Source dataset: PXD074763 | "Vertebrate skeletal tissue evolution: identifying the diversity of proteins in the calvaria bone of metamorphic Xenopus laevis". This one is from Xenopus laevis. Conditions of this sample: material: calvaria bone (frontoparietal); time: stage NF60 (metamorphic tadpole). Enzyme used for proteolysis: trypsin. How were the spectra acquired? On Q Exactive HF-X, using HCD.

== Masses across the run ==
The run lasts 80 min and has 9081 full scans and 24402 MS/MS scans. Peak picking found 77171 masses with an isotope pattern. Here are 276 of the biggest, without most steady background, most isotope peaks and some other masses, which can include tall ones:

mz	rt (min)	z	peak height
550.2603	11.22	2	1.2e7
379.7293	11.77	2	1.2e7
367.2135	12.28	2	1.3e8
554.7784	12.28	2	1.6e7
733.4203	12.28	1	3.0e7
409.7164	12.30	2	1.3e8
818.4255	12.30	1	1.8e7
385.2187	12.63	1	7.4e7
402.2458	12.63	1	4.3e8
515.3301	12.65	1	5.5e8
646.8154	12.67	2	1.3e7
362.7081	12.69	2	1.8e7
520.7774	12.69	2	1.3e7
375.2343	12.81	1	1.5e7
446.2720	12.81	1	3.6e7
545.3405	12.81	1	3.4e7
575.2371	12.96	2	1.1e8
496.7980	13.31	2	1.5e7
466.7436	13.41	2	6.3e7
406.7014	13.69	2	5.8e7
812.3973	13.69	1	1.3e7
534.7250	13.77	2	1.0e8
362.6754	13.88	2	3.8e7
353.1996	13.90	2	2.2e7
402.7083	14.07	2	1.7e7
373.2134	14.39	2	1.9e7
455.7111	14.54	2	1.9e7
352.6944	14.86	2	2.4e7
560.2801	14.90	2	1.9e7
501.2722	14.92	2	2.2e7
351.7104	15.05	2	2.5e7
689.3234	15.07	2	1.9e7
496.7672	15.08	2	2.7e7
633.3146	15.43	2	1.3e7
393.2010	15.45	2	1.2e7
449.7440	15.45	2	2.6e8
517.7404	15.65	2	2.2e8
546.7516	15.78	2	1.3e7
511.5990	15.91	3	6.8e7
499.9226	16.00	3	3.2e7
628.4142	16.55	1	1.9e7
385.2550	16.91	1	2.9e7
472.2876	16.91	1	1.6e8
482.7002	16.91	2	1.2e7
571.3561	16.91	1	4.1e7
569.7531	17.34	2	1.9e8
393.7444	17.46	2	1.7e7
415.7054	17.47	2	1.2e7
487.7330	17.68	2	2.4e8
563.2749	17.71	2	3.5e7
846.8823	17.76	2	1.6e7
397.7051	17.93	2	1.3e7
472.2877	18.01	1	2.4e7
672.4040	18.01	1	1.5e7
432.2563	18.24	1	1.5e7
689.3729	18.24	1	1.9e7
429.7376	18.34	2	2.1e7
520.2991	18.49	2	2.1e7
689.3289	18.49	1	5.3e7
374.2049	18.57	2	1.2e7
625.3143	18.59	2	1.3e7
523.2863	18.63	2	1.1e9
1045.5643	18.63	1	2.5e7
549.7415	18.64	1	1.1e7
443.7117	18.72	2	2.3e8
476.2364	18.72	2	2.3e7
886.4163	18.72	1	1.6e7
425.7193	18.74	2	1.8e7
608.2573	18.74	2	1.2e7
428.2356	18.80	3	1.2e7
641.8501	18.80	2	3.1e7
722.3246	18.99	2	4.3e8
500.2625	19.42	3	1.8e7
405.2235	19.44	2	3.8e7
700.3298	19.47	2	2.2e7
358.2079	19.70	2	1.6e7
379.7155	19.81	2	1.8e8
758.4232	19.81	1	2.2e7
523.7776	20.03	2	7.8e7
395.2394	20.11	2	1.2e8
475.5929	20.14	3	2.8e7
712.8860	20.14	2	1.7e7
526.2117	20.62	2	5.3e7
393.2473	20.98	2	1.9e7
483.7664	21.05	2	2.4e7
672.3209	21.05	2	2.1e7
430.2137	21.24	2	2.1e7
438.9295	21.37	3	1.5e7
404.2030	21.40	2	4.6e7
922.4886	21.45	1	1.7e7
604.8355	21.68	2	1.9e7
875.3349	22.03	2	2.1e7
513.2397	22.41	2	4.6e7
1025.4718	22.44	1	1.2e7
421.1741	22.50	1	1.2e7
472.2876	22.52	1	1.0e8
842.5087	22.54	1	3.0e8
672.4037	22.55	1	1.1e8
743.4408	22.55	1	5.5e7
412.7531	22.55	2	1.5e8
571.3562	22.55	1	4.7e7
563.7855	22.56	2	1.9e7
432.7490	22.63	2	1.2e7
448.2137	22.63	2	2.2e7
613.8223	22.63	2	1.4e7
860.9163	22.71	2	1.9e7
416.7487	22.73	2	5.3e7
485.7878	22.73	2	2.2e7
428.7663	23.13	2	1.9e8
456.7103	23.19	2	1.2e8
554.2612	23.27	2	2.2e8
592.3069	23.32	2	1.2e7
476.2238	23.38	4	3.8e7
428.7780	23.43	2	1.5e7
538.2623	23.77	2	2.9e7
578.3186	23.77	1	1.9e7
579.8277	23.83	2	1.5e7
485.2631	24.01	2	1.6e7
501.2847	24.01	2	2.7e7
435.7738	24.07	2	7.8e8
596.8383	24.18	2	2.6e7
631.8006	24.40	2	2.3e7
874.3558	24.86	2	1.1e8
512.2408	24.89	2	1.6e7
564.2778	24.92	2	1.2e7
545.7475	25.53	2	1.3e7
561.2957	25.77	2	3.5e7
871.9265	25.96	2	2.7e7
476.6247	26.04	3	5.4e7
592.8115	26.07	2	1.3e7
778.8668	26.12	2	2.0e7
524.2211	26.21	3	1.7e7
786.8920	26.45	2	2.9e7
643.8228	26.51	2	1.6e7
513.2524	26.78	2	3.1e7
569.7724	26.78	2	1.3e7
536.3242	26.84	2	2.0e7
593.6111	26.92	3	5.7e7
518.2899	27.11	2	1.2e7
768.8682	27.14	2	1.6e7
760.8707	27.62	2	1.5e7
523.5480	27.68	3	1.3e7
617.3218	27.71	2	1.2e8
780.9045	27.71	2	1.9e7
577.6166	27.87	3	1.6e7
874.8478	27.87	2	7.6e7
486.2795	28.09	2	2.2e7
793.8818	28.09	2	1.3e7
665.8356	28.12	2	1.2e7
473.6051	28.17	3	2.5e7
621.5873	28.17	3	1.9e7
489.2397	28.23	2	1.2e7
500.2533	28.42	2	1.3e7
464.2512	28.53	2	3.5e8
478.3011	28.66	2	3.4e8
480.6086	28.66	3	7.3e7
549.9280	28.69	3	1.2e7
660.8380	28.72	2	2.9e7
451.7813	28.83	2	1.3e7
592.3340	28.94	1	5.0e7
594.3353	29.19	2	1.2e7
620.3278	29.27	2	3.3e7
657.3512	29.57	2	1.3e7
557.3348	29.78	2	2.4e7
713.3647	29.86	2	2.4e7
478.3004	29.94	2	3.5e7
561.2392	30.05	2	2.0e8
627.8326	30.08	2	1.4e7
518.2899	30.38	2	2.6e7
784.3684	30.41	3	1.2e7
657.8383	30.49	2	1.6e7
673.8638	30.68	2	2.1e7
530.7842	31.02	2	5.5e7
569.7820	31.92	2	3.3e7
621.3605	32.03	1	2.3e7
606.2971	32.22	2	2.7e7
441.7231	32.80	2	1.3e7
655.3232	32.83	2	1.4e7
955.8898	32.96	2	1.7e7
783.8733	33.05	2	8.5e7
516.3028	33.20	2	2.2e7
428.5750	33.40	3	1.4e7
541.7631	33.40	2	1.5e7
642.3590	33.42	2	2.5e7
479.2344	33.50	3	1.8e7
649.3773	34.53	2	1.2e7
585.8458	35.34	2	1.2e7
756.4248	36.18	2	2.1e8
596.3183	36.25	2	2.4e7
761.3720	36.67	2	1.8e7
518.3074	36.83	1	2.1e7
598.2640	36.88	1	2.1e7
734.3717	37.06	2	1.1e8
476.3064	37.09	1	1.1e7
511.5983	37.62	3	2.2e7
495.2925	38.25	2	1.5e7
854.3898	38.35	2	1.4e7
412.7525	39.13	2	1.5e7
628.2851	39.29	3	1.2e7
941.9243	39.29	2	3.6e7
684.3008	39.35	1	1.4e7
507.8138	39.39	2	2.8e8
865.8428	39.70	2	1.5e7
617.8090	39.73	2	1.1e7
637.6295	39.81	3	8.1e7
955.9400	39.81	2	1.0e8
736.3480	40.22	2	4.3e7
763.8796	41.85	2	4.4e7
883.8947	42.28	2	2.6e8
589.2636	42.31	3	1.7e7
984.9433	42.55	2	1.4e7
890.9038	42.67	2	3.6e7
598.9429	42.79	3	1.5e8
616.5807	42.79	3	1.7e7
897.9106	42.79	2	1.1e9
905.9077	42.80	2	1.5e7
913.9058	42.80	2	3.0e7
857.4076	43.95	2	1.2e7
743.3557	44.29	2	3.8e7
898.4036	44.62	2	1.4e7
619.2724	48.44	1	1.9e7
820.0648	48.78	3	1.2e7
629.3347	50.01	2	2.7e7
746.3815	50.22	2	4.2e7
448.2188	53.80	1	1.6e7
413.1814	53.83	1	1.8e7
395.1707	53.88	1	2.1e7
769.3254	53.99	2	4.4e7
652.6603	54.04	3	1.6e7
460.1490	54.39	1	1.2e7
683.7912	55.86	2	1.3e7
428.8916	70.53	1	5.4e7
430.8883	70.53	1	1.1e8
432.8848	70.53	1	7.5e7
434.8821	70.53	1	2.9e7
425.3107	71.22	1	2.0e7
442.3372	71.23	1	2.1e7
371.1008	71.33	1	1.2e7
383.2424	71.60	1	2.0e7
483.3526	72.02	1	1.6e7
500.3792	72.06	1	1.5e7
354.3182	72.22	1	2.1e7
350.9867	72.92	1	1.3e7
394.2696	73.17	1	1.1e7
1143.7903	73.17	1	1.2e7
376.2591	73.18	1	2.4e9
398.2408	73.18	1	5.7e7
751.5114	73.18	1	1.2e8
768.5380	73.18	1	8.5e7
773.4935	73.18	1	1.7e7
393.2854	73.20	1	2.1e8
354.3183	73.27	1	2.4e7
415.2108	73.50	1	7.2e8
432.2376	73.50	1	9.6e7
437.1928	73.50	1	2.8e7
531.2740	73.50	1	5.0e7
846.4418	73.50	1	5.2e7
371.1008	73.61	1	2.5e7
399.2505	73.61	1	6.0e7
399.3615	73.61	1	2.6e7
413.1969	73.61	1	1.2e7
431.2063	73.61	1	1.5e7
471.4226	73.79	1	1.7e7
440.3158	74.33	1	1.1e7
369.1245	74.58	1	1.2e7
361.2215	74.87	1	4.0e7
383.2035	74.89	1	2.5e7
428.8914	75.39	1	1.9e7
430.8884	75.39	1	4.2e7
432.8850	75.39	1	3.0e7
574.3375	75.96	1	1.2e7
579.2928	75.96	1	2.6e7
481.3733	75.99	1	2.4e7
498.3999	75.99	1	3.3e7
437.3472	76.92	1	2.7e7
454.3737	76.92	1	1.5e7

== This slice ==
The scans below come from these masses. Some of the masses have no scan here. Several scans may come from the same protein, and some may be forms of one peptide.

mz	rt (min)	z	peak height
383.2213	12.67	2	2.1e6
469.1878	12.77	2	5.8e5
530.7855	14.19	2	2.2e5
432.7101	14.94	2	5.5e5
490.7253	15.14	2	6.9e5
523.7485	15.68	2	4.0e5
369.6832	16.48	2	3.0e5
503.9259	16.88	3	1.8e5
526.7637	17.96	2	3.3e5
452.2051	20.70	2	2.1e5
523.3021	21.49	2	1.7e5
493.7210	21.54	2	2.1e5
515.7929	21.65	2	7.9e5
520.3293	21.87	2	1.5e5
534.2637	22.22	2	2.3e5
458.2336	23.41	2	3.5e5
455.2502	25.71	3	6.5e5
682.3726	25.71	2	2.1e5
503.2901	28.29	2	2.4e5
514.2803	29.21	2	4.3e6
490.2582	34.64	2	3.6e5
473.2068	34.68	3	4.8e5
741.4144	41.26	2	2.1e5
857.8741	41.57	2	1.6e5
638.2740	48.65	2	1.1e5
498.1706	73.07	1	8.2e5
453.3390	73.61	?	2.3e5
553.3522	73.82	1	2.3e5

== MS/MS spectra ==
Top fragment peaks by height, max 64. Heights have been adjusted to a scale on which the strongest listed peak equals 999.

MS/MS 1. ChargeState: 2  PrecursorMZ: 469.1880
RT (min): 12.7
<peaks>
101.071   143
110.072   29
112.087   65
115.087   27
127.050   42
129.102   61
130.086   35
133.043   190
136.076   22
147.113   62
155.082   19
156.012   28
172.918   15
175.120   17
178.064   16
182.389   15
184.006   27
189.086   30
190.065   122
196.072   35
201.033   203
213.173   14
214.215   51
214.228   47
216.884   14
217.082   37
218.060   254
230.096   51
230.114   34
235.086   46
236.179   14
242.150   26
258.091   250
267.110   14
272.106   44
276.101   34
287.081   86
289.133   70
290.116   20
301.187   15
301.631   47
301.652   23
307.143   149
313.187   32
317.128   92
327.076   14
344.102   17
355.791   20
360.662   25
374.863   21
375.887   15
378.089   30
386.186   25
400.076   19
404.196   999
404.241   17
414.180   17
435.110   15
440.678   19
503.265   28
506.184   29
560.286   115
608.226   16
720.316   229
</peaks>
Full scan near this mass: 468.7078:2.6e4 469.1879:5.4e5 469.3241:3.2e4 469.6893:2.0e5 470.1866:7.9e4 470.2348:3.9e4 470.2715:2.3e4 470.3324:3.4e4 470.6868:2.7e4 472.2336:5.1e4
Annotation: y1 +K = 147.113 | y2 +C(cam) = 307.143 | y3 +P = 404.196 | y4 +V = 503.265 | y5 +G = 560.286 | y6 +C(cam) = 720.316 | y6(2+) = 360.662 | y7(2+) +C(cam) = 440.678 | b2 +GC(cam) = 218.060 | b3 +C(cam) = 378.089 | b4 +G = 435.110 | y1-H2O = 129.102 | y1-NH3 = 130.086 | y2-H2O = 289.133 | y2-NH3 = 290.116 | y3-H2O = 386.186 | a2 = 190.065 | internal-PC(cam)-CO = 230.096 | internal-PC(cam) = 258.091 | internal-C(cam)GV = 317.128 | internal-C(cam)GVP = 414.180 | C(cam) immonium = 133.043
Best candidate: GC(cam)C(cam)GVPC(cam)K
Assignment confidence: firm, 99%

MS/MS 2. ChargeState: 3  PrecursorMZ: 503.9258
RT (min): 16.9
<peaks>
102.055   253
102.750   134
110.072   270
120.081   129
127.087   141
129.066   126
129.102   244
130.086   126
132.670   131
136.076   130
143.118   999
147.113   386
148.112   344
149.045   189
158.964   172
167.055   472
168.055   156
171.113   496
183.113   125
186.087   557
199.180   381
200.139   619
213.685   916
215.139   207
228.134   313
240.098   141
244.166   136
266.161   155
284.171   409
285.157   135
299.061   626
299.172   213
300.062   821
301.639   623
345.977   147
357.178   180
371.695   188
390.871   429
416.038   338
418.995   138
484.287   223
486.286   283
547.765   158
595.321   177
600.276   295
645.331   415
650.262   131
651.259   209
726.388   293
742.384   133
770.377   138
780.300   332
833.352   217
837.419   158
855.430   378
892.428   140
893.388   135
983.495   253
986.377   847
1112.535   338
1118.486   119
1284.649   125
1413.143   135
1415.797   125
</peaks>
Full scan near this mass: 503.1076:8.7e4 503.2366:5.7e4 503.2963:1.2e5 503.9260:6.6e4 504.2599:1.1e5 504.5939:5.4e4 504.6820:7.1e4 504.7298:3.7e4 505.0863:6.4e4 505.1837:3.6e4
Annotation: y1 +K = 147.113 | y2 +H = 284.171 | y4 +SL = 484.287 | y6 +NQ = 726.388 | y7 +E = 855.430 | y8 +Q = 983.495 | y9 +E = 1112.535 | b2 +VA = 171.113 | b3 +N = 285.157 | y1-H2O = 129.102 | y1-NH3 = 130.086 | y2-H2O = 266.161 | y5-NH3 = 595.321 | y7-H2O = 837.419 | y9-H2O(2+) = 547.765 | a2 = 143.118 | internal-ANL = 299.172 | internal-NLE = 357.178 | E immonium = 102.055 | H immonium = 110.072
Best candidate: VANLEQENQSLHK
Assignment confidence: firm, 99%

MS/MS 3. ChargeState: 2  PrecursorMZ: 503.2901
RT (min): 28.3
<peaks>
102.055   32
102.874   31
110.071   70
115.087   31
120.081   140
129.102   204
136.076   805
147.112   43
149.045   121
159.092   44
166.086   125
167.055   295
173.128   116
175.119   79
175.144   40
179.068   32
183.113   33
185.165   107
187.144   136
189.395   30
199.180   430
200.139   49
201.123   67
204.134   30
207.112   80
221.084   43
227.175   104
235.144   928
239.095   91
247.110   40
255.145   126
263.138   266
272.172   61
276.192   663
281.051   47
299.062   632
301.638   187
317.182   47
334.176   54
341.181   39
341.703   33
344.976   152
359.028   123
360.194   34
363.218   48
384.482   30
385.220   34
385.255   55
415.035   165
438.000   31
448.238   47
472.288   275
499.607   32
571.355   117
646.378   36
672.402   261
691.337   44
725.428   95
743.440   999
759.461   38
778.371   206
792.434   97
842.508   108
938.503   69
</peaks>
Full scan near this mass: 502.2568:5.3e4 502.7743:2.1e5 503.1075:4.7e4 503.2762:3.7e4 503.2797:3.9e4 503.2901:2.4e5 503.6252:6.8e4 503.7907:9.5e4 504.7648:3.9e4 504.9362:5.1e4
Annotation: y1 +R = 175.119 | y3 +PL = 385.255 | y4 +S = 472.288 | y6 +IS = 672.402 | y7 +A = 743.440 | y8 +V = 842.508 | b2 +YV = 263.138 | b3 +A = 334.176 | y7-H2O = 725.428 | y7-H2O(2+) = 363.218 | a2 = 235.144 | internal-IS-CO = 173.128 | internal-IS-H2O = 183.113 | internal-IS = 201.123 | Y immonium = 136.076
Best candidate: YVAISSPLR
Assignment confidence: good, 95%

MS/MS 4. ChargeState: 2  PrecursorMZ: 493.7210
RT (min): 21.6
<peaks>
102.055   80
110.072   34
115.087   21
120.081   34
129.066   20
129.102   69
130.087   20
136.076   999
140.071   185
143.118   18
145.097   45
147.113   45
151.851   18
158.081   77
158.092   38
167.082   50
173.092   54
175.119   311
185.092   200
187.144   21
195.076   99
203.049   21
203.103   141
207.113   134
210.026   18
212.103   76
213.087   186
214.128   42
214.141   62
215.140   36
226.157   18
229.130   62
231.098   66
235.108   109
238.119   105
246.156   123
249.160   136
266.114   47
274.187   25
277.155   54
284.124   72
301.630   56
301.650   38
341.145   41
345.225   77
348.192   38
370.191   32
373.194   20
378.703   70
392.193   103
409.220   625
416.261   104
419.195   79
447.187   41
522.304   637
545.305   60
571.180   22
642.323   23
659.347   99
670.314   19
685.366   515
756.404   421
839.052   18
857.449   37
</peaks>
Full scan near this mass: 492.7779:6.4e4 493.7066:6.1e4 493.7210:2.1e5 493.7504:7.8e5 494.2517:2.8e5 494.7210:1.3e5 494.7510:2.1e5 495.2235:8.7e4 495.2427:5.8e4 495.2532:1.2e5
Annotation: nothing assigned
Best candidate: unidentified

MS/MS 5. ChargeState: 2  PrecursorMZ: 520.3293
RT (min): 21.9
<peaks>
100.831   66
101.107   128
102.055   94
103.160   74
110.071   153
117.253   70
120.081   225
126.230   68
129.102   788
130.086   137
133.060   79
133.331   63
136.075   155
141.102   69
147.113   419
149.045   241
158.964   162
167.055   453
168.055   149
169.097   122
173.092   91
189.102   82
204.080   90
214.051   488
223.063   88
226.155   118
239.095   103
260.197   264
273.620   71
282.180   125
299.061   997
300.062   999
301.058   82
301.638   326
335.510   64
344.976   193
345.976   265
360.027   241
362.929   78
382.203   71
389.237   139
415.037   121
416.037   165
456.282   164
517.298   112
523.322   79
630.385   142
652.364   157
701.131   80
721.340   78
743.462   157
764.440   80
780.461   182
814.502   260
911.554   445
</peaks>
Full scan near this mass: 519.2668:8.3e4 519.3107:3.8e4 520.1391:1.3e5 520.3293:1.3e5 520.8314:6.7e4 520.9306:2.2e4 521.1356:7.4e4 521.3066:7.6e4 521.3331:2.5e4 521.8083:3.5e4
Annotation: y1 +K = 147.113 | y2 +I = 260.197 | y3 +E = 389.237 | y4 +Q = 517.298 | y5 +L = 630.385 | y6 +L = 743.462 | y7 +A = 814.502 | y8 +P = 911.554 | y8(2+) = 456.282 | b2 +KP = 226.155 | b7 = 780.461 | y1-H2O = 129.102 | y1-NH3 = 130.086 | a1 = 101.107 | internal-PAL = 282.180 | internal-PALLQ = 523.322 | internal-PALLQE = 652.364 | E immonium = 102.055
Best candidate: KPALLQEIK
Assignment confidence: firm, 99%

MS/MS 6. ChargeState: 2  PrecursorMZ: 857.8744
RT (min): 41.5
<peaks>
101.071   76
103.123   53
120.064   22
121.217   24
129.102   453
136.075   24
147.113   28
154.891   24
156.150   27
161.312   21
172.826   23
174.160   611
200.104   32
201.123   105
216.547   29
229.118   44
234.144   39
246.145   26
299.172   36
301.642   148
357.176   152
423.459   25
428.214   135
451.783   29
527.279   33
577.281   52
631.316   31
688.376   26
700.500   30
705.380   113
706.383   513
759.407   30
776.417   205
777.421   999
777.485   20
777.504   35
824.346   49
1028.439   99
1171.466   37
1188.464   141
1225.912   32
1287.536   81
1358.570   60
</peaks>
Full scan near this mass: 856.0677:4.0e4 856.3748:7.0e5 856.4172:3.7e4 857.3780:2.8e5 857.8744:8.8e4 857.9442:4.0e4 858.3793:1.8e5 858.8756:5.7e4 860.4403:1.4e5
Annotation: y1 +K = 147.113 | y2 +S = 234.144 | y5 +DDL = 577.281 | y7 +SC(cam) = 824.346 | y9 +GF = 1028.439 | y10 +C(cam) = 1188.464 | y11 +V = 1287.536 | y12 +A = 1358.570 | b2 +DL = 229.118 | b3 +Q = 357.176 | b4 +A = 428.214 | b5 +V = 527.279 | y1-H2O = 129.102 | a2 = 201.123 | internal-QAV = 299.172 | Q immonium = 101.071
Best candidate: DLQAVC(cam)GFSC(cam)DDLSK
Assignment confidence: firm, 99%

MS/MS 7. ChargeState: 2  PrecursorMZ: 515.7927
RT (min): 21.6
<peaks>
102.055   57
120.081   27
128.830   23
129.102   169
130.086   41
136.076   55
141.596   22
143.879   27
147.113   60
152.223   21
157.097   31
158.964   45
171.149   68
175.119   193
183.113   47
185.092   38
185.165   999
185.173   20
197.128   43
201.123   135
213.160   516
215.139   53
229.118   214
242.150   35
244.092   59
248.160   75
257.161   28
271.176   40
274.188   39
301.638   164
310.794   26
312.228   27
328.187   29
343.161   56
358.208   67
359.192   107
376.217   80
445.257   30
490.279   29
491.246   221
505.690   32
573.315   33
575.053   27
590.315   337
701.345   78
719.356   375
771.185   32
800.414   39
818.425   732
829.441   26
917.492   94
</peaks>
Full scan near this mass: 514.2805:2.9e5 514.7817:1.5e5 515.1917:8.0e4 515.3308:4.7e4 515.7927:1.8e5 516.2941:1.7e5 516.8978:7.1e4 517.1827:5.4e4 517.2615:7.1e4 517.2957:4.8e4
Annotation: y1 +K = 147.113 | y2 +T = 248.160 | y3 +Q = 376.217 | y4 +D = 491.246 | y5 +V = 590.315 | y6 +E = 719.356 | y7 +V = 818.425 | y8 +V = 917.492 | b2 +LV = 213.160 | b3 +V = 312.228 | y1-H2O = 129.102 | y1-NH3 = 130.086 | y3-H2O = 358.208 | y3-NH3 = 359.192 | y6-H2O = 701.345 | y7-H2O = 800.414 | a2 = 185.165 | internal-VE-CO = 201.123 | internal-VE = 229.118 | internal-DQ = 244.092 | internal-VVE = 328.187 | internal-VDQ = 343.161 | E immonium = 102.055
Best candidate: LVVEVDQTK
Assignment confidence: firm, 99%

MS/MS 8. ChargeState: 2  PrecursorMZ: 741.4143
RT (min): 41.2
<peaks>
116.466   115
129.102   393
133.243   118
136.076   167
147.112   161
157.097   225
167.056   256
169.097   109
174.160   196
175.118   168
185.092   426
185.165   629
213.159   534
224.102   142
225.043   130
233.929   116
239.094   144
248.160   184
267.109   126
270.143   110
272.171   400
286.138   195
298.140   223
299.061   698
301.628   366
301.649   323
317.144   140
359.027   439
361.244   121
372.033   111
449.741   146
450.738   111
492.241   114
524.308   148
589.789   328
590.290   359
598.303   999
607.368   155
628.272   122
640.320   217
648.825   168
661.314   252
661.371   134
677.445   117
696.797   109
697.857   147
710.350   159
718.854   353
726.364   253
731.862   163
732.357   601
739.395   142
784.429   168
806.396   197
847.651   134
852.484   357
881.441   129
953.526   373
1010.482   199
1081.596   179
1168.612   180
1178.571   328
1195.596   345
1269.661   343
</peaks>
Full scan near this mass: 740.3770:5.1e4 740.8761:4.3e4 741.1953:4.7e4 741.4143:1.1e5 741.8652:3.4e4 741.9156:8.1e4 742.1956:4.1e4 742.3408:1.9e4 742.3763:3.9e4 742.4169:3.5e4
Annotation: y1 +K = 147.112 | y2 +T = 248.160 | y3 +L = 361.244 | y4 +Y = 524.308 | y6 +QS = 739.395 | y7 +L = 852.484 | y8 +T = 953.526 | y9 +Q = 1081.596 | y10 +S = 1168.612 | y11 +T = 1269.661 | b2 +VL = 213.159 | y1-H2O = 129.102 | a2 = 185.165 | internal-TSQ = 317.144 | internal-LQSY = 492.241 | Y immonium = 136.076
Best candidate: VLTSQTLQSYLTK
Assignment confidence: firm, 99%

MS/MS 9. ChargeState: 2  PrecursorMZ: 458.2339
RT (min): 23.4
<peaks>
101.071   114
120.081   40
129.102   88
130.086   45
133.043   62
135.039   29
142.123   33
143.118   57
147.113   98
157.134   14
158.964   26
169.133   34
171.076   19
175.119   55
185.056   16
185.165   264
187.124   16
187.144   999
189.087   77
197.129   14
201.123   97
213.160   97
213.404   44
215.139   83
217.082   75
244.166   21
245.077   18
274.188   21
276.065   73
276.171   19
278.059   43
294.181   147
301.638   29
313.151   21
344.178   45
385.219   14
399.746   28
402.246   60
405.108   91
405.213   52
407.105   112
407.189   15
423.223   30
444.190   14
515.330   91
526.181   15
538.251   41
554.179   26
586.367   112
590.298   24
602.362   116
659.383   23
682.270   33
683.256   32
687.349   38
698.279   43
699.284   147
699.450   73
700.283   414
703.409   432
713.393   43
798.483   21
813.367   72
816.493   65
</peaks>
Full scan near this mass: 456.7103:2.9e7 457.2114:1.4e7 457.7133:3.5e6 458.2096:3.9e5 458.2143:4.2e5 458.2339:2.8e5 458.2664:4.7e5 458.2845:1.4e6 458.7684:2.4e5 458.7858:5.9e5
Annotation: y1 +K = 147.113 | y2 +P = 244.166 | y5 +TNM = 590.298 | y6 +P = 687.349 | y6(2+) = 344.178 | y1-H2O = 129.102 | y1-NH3 = 130.086 | a2 = 201.123
Best candidate: DLPTNMPK
Assignment confidence: tentative, 55%

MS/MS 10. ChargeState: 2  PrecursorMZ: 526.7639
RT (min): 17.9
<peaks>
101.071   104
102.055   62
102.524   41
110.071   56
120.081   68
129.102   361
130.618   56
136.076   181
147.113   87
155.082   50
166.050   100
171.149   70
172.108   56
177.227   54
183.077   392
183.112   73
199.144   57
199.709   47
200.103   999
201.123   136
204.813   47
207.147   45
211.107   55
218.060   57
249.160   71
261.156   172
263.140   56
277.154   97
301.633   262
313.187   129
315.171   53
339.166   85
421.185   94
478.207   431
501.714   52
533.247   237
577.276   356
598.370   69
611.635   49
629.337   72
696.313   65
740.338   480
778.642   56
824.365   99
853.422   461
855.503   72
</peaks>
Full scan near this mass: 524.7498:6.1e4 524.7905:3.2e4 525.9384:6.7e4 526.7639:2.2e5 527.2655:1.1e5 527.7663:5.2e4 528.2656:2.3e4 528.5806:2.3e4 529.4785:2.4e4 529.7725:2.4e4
Annotation: y1 +K = 147.113 | y2 +N = 261.156 | y3 +C(cam) = 421.185 | y4 +G = 478.207 | y5 +V = 577.276 | y6 +Y = 740.338 | y7 +L = 853.422 | b2 +AQ = 200.103 | b3 +L = 313.187 | y1-H2O = 129.102 | b2-NH3 = 183.077 | a2 = 172.108 | internal-GC(cam) = 218.060 | internal-LY-CO = 249.160 | internal-YV = 263.140 | internal-LY = 277.154 | Q immonium = 101.071 | Y immonium = 136.076
Best candidate: AQLYVGC(cam)NK
Assignment confidence: firm, 99%

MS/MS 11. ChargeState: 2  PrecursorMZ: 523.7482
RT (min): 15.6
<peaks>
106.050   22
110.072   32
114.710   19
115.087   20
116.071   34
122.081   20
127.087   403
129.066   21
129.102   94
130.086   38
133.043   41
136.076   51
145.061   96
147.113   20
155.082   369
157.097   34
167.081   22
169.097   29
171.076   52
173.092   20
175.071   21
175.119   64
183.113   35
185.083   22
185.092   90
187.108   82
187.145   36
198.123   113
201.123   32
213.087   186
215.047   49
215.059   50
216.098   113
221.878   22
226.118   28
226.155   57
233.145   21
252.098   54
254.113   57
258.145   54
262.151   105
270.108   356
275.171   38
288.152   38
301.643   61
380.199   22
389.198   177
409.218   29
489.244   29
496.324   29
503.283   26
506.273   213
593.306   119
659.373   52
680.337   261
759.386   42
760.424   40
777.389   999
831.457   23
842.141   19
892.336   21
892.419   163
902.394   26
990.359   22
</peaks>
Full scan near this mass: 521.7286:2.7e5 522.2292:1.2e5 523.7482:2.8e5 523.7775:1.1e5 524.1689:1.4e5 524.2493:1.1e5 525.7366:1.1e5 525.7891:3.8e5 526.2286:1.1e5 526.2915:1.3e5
Annotation: y1 +R = 175.119 | y3 +AY = 409.218 | y4 +P = 506.273 | y5 +S = 593.306 | y6 +S = 680.337 | y7 +P = 777.389 | y7(2+) = 389.198 | y8 +D = 892.419 | b2 +GP = 155.082 | b3 +D = 270.108 | y4-NH3 = 489.244 | y5-H2O(2+) = 288.152 | b3-H2O = 252.098 | a2 = 127.087 | internal-PS-CO = 157.097 | internal-PS-H2O = 167.081 | internal-PA = 169.097 | internal-SS = 175.071 | internal-PS = 185.092 | internal-PD = 213.087 | Y immonium = 136.076
Best candidate: GPDPSSPAYR
Assignment confidence: firm, 99%

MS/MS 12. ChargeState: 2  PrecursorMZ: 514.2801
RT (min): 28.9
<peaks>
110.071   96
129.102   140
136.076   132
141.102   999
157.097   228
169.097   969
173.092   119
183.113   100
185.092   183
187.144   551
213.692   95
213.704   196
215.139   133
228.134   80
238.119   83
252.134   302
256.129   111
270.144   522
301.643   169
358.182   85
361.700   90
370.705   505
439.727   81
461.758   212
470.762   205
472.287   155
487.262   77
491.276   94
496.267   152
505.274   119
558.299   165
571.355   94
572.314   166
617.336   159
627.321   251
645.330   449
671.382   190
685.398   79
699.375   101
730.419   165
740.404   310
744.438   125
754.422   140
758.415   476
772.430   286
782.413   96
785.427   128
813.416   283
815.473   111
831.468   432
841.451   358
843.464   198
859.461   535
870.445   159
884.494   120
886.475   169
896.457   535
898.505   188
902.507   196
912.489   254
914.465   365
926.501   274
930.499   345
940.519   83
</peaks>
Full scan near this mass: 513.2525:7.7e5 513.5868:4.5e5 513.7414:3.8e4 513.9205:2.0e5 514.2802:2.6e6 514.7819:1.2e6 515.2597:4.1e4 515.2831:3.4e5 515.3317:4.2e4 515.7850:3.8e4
Annotation: y5 = 487.262 | y6 +A = 558.299 | y7 +L = 671.382 | y9 +NE = 914.465 | b2 +IN = 228.134 | y9-H2O = 896.457 | precursor-H2O(2+) = 505.274
Best candidate: INELASPGAR
Assignment confidence: good, 85%

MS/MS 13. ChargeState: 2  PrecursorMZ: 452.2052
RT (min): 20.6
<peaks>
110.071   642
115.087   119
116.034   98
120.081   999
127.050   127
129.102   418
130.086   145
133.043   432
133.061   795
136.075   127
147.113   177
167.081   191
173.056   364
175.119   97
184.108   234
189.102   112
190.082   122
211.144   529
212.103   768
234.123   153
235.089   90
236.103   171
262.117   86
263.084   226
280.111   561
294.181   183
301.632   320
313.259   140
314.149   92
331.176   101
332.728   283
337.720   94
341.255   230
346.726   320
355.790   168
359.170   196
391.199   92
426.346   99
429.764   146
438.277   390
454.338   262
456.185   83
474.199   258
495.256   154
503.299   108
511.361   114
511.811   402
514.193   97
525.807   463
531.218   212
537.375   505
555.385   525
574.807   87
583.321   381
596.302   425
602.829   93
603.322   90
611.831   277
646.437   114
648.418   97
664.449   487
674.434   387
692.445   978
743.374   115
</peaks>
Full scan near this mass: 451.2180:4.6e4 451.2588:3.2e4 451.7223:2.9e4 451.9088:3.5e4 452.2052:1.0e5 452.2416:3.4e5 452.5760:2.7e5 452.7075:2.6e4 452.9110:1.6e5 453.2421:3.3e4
Annotation: y1 +K = 147.113 | y2 +F = 294.181 | y4 +SN = 495.256 | y5 +T = 596.302 | y6 +F = 743.374 | y1-H2O = 129.102 | y1-NH3 = 130.086 | y3-NH3 = 391.199 | a1 = 133.043 | a2 = 280.111 | F immonium = 120.081
Best candidate: C(cam)FTSNFK
Assignment confidence: good, 85%

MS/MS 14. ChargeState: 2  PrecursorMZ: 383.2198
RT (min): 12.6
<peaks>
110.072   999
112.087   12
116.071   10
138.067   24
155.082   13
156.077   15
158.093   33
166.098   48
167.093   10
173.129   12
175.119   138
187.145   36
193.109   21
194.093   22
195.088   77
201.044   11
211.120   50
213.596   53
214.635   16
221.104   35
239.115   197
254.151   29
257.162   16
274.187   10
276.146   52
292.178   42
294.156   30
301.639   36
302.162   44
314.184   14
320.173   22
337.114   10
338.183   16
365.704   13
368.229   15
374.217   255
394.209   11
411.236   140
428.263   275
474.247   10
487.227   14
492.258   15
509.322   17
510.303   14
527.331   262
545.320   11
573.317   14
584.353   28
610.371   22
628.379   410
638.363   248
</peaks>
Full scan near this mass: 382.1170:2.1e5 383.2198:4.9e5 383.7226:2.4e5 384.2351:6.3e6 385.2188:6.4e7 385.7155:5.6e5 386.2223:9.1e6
Annotation: y1 +R = 175.119 | y2 +V = 274.187 | y4 +PG = 428.263 | y4(2+) = 214.635 | y5 +V = 527.331 | y6 +T = 628.379 | b2 +HT = 239.115 | b3 +V = 338.183 | b5 +PG = 492.258 | y1-NH3 = 158.093 | y2-NH3 = 257.162 | y3-NH3 = 314.184 | y4-NH3 = 411.236 | y5-NH3 = 510.303 | y6-H2O = 610.371 | b2-H2O = 221.104 | b3-H2O = 320.173 | b5-H2O = 474.247 | b6-H2O = 573.317 | a2 = 211.120 | precursor-H2O(2+) = 374.217 | internal-PG = 155.082 | internal-VPG = 254.151 | H immonium = 110.072 | R-NH3 immonium = 112.087
Best candidate: HTVPGVR
Assignment confidence: good, 90%

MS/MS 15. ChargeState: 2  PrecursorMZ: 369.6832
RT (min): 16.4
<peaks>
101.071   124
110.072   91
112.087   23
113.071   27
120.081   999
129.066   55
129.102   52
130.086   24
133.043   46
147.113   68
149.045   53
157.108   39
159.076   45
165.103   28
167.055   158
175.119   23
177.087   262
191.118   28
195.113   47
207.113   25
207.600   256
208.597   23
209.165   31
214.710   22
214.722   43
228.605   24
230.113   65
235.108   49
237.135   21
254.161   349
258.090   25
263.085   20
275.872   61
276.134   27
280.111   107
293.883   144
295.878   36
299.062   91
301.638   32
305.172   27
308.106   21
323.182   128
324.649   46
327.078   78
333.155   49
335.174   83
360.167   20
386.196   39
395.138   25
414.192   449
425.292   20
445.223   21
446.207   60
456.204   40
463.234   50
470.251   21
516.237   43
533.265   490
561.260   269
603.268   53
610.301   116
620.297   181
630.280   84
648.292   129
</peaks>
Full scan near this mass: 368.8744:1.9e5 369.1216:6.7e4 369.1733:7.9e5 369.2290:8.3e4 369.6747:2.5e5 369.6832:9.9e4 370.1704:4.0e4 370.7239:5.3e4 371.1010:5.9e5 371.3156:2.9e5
Annotation: y1 +K = 147.113 | y3 +GM = 335.174 | y4 +Q = 463.234 | y5 +F = 610.301 | b2 +GA = 129.066 | b3 +F = 276.134 | y1-H2O = 129.102 | y1-NH3 = 130.086 | y4-H2O = 445.223 | y4-NH3 = 446.207 | a2 = 101.071 | internal-FQG = 333.155 | F immonium = 120.081
Best candidate: GAFQGMK
Assignment confidence: good, 90%

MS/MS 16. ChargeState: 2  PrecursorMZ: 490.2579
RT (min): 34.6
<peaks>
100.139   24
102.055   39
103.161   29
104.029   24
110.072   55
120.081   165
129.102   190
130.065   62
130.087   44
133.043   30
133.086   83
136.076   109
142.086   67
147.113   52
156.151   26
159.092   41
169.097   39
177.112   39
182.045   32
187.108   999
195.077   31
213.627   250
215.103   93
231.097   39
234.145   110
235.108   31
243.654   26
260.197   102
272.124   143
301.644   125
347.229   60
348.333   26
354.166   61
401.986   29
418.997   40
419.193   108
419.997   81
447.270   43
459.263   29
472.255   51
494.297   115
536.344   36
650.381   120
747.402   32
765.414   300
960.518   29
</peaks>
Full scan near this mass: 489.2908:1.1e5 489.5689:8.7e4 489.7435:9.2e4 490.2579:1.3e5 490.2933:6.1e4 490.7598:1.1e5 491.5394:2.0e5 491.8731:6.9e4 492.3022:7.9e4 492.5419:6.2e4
Annotation: y1 +K = 147.113 | y2 +S = 234.145 | y3 +L = 347.229 | y4 +F = 494.297 | y6 +GV = 650.381 | y7 +D = 765.414 | b2 +DV = 215.103 | y1-H2O = 129.102 | y1-NH3 = 130.087 | y7-H2O = 747.402 | a2 = 187.108 | internal-VDG = 272.124 | internal-DGVF = 419.193 | F immonium = 120.081
Best candidate: DVDGVFLSK
Assignment confidence: good, 95%

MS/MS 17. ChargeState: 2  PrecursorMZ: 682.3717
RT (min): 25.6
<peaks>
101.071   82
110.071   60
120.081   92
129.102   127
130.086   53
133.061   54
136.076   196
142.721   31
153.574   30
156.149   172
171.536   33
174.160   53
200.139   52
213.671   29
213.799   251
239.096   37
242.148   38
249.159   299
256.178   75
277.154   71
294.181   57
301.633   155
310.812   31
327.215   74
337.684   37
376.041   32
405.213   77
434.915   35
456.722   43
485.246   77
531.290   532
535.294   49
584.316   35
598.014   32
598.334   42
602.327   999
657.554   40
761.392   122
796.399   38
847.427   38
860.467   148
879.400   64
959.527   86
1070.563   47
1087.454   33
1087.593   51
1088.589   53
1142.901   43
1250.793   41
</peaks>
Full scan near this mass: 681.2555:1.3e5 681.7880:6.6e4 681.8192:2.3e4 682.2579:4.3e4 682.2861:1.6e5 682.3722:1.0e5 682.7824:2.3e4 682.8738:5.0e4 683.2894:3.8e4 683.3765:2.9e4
Annotation: y4 = 485.246 | y5 +L = 598.334 | y6 +Y = 761.392 | y7 +V = 860.467 | y8 +V = 959.527 | y9 +Q = 1087.593 | b2 +YI = 277.154 | b3 +Q = 405.213 | y1-H2O = 129.102 | y1-NH3 = 130.086 | y9-NH3 = 1070.563 | y9-H2O(2+) = 535.294 | a2 = 249.159 | Q immonium = 101.071 | H immonium = 110.071 | Y immonium = 136.076 | y9 M+1 = 1088.589
Best candidate: YIQVVYLHSNK
Assignment confidence: firm, 99%

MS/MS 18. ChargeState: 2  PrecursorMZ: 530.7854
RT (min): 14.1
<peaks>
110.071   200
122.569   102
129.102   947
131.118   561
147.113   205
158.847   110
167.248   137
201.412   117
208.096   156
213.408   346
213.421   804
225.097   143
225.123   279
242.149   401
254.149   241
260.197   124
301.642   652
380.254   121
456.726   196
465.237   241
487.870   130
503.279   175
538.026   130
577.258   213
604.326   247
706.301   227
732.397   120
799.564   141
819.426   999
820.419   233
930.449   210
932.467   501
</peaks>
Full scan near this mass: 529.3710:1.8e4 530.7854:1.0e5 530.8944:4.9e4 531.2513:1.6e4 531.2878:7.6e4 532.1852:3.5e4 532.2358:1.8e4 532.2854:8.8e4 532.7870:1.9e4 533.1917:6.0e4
Annotation: y1 +K = 147.113 | y2 +L = 260.197 | y4 +EN = 503.279 | y5 +T = 604.326 | y6 +Q = 732.397 | y7 +S = 819.426 | b2 +LQ = 242.149 | y1-H2O = 129.102 | y8-NH3 = 930.449 | y8-H2O(2+) = 465.237 | b2-NH3 = 225.123
Best candidate: LQSQTENLK
Assignment confidence: firm, 98%

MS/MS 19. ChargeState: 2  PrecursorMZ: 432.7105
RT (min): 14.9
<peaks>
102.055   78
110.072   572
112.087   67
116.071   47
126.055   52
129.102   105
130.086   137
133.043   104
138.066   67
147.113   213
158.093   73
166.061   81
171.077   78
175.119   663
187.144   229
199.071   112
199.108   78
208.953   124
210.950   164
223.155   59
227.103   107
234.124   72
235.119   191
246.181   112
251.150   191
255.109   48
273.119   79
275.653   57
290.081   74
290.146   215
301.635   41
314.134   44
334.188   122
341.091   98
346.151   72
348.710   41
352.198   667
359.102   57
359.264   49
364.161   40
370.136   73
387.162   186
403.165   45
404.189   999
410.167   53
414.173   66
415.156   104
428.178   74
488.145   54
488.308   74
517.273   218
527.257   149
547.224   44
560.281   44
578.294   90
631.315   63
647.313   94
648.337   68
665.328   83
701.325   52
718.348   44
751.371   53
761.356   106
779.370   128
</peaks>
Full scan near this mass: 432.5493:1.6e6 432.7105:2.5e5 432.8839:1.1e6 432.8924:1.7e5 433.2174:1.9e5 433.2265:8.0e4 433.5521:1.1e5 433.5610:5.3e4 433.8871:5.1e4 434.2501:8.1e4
Annotation: y1 +K = 147.113 | y2 +V = 246.181 | y3 +L = 359.264 | y4 +E = 488.308 | y5 +C(cam) = 648.337 | y1-H2O = 129.102 | y1-NH3 = 130.086 | y5-NH3 = 631.315 | y6-NH3 = 718.348 | b2-H2O = 199.071 | b3-H2O = 359.102 | b4-H2O = 488.145 | a1 = 102.055 | C(cam) immonium = 133.043
Best candidate: ESC(cam)ELVK
Assignment confidence: good, 90%

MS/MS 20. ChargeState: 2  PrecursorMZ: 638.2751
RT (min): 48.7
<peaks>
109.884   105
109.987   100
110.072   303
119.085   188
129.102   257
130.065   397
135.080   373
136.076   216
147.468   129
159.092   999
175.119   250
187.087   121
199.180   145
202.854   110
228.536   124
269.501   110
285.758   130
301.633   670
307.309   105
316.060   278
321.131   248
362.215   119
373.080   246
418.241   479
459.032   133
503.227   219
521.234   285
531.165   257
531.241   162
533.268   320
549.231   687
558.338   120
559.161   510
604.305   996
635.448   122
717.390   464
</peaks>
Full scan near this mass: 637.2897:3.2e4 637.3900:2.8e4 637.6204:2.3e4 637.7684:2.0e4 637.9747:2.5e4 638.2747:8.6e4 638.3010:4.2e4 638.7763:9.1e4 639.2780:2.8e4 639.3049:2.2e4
Annotation: y1 +R = 175.119 | y4 +GSV = 418.241 | y5 +D = 533.268 | y6 +A = 604.305 | y7 +L = 717.390 | b3 +C(pyrocam)DG = 316.060 | b4 +G = 373.080 | b5 +W = 559.161 | a5 = 531.165 | W immonium = 159.092
Best candidate: C(pyrocam)DGGWLADGSVR
Assignment confidence: fair, 70%

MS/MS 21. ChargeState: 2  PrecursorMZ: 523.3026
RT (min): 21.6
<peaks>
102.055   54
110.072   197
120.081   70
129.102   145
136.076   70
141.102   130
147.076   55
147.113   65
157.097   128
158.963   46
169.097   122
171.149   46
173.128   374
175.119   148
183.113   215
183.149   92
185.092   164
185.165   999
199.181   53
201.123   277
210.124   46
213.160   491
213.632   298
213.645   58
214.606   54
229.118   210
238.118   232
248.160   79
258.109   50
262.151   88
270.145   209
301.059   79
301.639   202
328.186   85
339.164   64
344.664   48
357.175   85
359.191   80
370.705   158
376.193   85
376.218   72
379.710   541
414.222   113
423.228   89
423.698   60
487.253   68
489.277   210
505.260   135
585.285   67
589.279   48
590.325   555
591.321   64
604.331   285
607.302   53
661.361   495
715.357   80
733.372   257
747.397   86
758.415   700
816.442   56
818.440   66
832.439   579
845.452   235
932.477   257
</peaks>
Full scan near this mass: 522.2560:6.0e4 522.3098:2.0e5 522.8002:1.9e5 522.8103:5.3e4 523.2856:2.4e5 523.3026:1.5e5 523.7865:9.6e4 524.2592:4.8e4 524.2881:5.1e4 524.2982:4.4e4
Annotation: y1 +K = 147.113 | y2 +T = 248.160 | y3 +Q = 376.218 | y4 +E = 505.260 | y5 +V = 604.331 | y6 +E = 733.372 | y7 +V = 832.439 | b2 +LV = 213.160 | y1-H2O = 129.102 | y3-NH3 = 359.191 | y4-H2O = 487.253 | y6-H2O = 715.357 | a2 = 185.165 | internal-VVE = 328.186 | internal-VEQ-H2O = 339.164 | internal-VEQ = 357.175 | E immonium = 102.055
Best candidate: LVVEVEQTK with an M+1 precursor
Assignment confidence: firm, 99%

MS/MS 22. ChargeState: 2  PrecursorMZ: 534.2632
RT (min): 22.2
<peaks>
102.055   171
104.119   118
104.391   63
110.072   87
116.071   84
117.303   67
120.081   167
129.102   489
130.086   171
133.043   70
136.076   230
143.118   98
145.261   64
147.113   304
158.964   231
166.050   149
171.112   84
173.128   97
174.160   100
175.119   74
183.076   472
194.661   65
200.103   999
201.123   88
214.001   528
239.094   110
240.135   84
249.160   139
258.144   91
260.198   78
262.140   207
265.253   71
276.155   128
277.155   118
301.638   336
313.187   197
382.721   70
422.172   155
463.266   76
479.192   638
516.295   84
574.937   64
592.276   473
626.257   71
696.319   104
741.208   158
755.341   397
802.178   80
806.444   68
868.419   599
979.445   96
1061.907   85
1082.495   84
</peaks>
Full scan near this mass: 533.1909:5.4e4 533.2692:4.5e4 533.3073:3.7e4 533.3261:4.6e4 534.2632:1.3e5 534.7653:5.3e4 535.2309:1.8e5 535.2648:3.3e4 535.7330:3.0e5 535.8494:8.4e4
Annotation: y1 +K = 147.113 | y2 +D = 262.140 | y3 +C(cam) = 422.172 | y4 +G = 479.192 | y5 +I = 592.276 | y6 +Y = 755.341 | y7 +L = 868.419 | b2 +AQ = 200.103 | b3 +L = 313.187 | y1-H2O = 129.102 | y1-NH3 = 130.086 | b2-NH3 = 183.076 | internal-IG-CO = 143.118 | internal-IG = 171.112 | internal-LY-CO = 249.160 | internal-LY = 277.155 | C(cam) immonium = 133.043 | Y immonium = 136.076
Best candidate: AQLYIGC(cam)DK
Assignment confidence: firm, 99%

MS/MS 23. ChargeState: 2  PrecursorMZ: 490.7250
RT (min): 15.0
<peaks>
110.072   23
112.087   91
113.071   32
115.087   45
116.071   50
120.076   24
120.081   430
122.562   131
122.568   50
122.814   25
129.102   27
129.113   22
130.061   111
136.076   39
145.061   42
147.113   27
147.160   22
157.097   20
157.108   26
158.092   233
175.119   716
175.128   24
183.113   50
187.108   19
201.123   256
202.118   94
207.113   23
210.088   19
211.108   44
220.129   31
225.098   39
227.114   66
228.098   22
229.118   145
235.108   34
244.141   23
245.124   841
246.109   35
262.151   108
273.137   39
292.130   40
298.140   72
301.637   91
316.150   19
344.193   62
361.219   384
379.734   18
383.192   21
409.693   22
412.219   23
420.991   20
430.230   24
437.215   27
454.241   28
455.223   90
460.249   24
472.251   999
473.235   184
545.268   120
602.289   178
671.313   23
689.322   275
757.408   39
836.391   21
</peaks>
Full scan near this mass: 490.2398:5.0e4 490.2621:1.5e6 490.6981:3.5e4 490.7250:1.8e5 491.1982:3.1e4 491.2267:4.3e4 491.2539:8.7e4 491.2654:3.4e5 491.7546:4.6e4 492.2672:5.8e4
Annotation: y1 +R = 175.119 | y5 = 545.268 | y5(2+) = 273.137 | y6 +G = 602.289 | y7 +S = 689.322 | y8 +F = 836.391 | b2 +SG = 145.061 | b3 +F = 292.130 | y1-H2O = 157.108 | y1-NH3 = 158.092 | y7-H2O = 671.313 | y8-H2O(2+) = 409.693 | R-NH3 immonium = 112.087 | F immonium = 120.081 | R immonium = 129.113
Best candidate: SGFSGPSGER
Assignment confidence: fair, 80%

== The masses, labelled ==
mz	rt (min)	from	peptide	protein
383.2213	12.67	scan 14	HTVPGVR	Hyaluronan and proteoglycan link protein 1 (A0A974E1Z4)
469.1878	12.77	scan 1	GC(cam)C(cam)GVPC(cam)K	Collagen alpha-3(VI) chain isoform X1 (A0A8J1LTS1)
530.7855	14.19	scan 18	LQSQTENLK	-
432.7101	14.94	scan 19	ESC(cam)ELVK	Collagen alpha-3(VI) chain isoform X1 (A0A8J1LTS1)
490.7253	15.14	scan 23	SGFSGPSGER (uncertain)	Collagen alpha-3(VI) chain isoform X1 (A0A8J1LTS1), if the peptide is right
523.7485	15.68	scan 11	GPDPSSPAYR	thbs1
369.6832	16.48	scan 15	GAFQGMK	dcn.L
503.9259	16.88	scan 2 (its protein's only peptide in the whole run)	VANLEQENQSLHK	eef1d (rests on one peptide)
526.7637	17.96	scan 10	AQLYVGC(cam)NK	thbs1
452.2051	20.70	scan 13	C(cam)FTSNFK	Hyaluronan and proteoglycan link protein 1 (A0A974E1Z4)
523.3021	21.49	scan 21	LVVEVEQTK with an M+1 precursor	a variant or close relative of Hyaluronan and proteoglycan link protein 1 (A0A974E1Z4)
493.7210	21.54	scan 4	not assigned	-
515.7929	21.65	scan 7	LVVEVDQTK	Hyaluronan and proteoglycan link protein 1 (A0A974E1Z4)
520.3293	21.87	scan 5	KPALLQEIK	a variant or close relative of Collagen alpha-3(VI) chain isoform X1 (A0A8J1LTS1)
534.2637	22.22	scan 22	AQLYIGC(cam)DK	a variant or close relative of thbs1
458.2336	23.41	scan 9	DLPTNMPK (uncertain)	a variant or close relative of dcn.L, if the peptide is right
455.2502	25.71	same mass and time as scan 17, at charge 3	YIQVVYLHSNK	a variant or close relative of dcn.L
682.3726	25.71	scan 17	YIQVVYLHSNK	a variant or close relative of dcn.L
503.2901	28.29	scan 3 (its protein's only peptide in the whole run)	YVAISSPLR	Olfactory receptor (A0A8J0U1T8) (rests on one peptide)
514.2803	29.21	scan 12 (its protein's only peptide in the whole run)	INELASPGAR	pcdhgc4.S (rests on one peptide)
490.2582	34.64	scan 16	DVDGVFLSK	-
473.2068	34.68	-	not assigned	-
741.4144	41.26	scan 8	VLTSQTLQSYLTK	Collagen alpha-3(VI) chain isoform X1 (A0A8J1LTS1)
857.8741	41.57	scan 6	DLQAVC(cam)GFSC(cam)DDLSK	thbs1
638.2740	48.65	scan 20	C(pyrocam)DGGWLADGSVR (uncertain)	Hyaluronan and proteoglycan link protein 1 (A0A974E1Z4), if the peptide is right
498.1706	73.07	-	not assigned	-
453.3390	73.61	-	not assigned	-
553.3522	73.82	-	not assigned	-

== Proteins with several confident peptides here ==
- Scans 1, 5, 8 and 19: 4 peptides of Collagen alpha-3(VI) chain isoform X1 (LOC398368, A0A8J1LTS1) or of its close relatives. Scan 23 may belong here too.
- Scans 6, 10, 11 and 22: 4 peptides of Thrombospondin-1 (thbs1, P35448) or of its close relatives.
- Scans 7, 13, 14 and 21: 4 peptides of Hyaluronan and proteoglycan link protein 1 (XELAEV_18008103mg, A0A974E1Z4) or of its close relatives. Scan 20 may belong here too.
- Scans 15 and 17: 2 peptides of Decorin (dcn.L, Q66J59) or of its close relatives. Scan 9 may belong here too.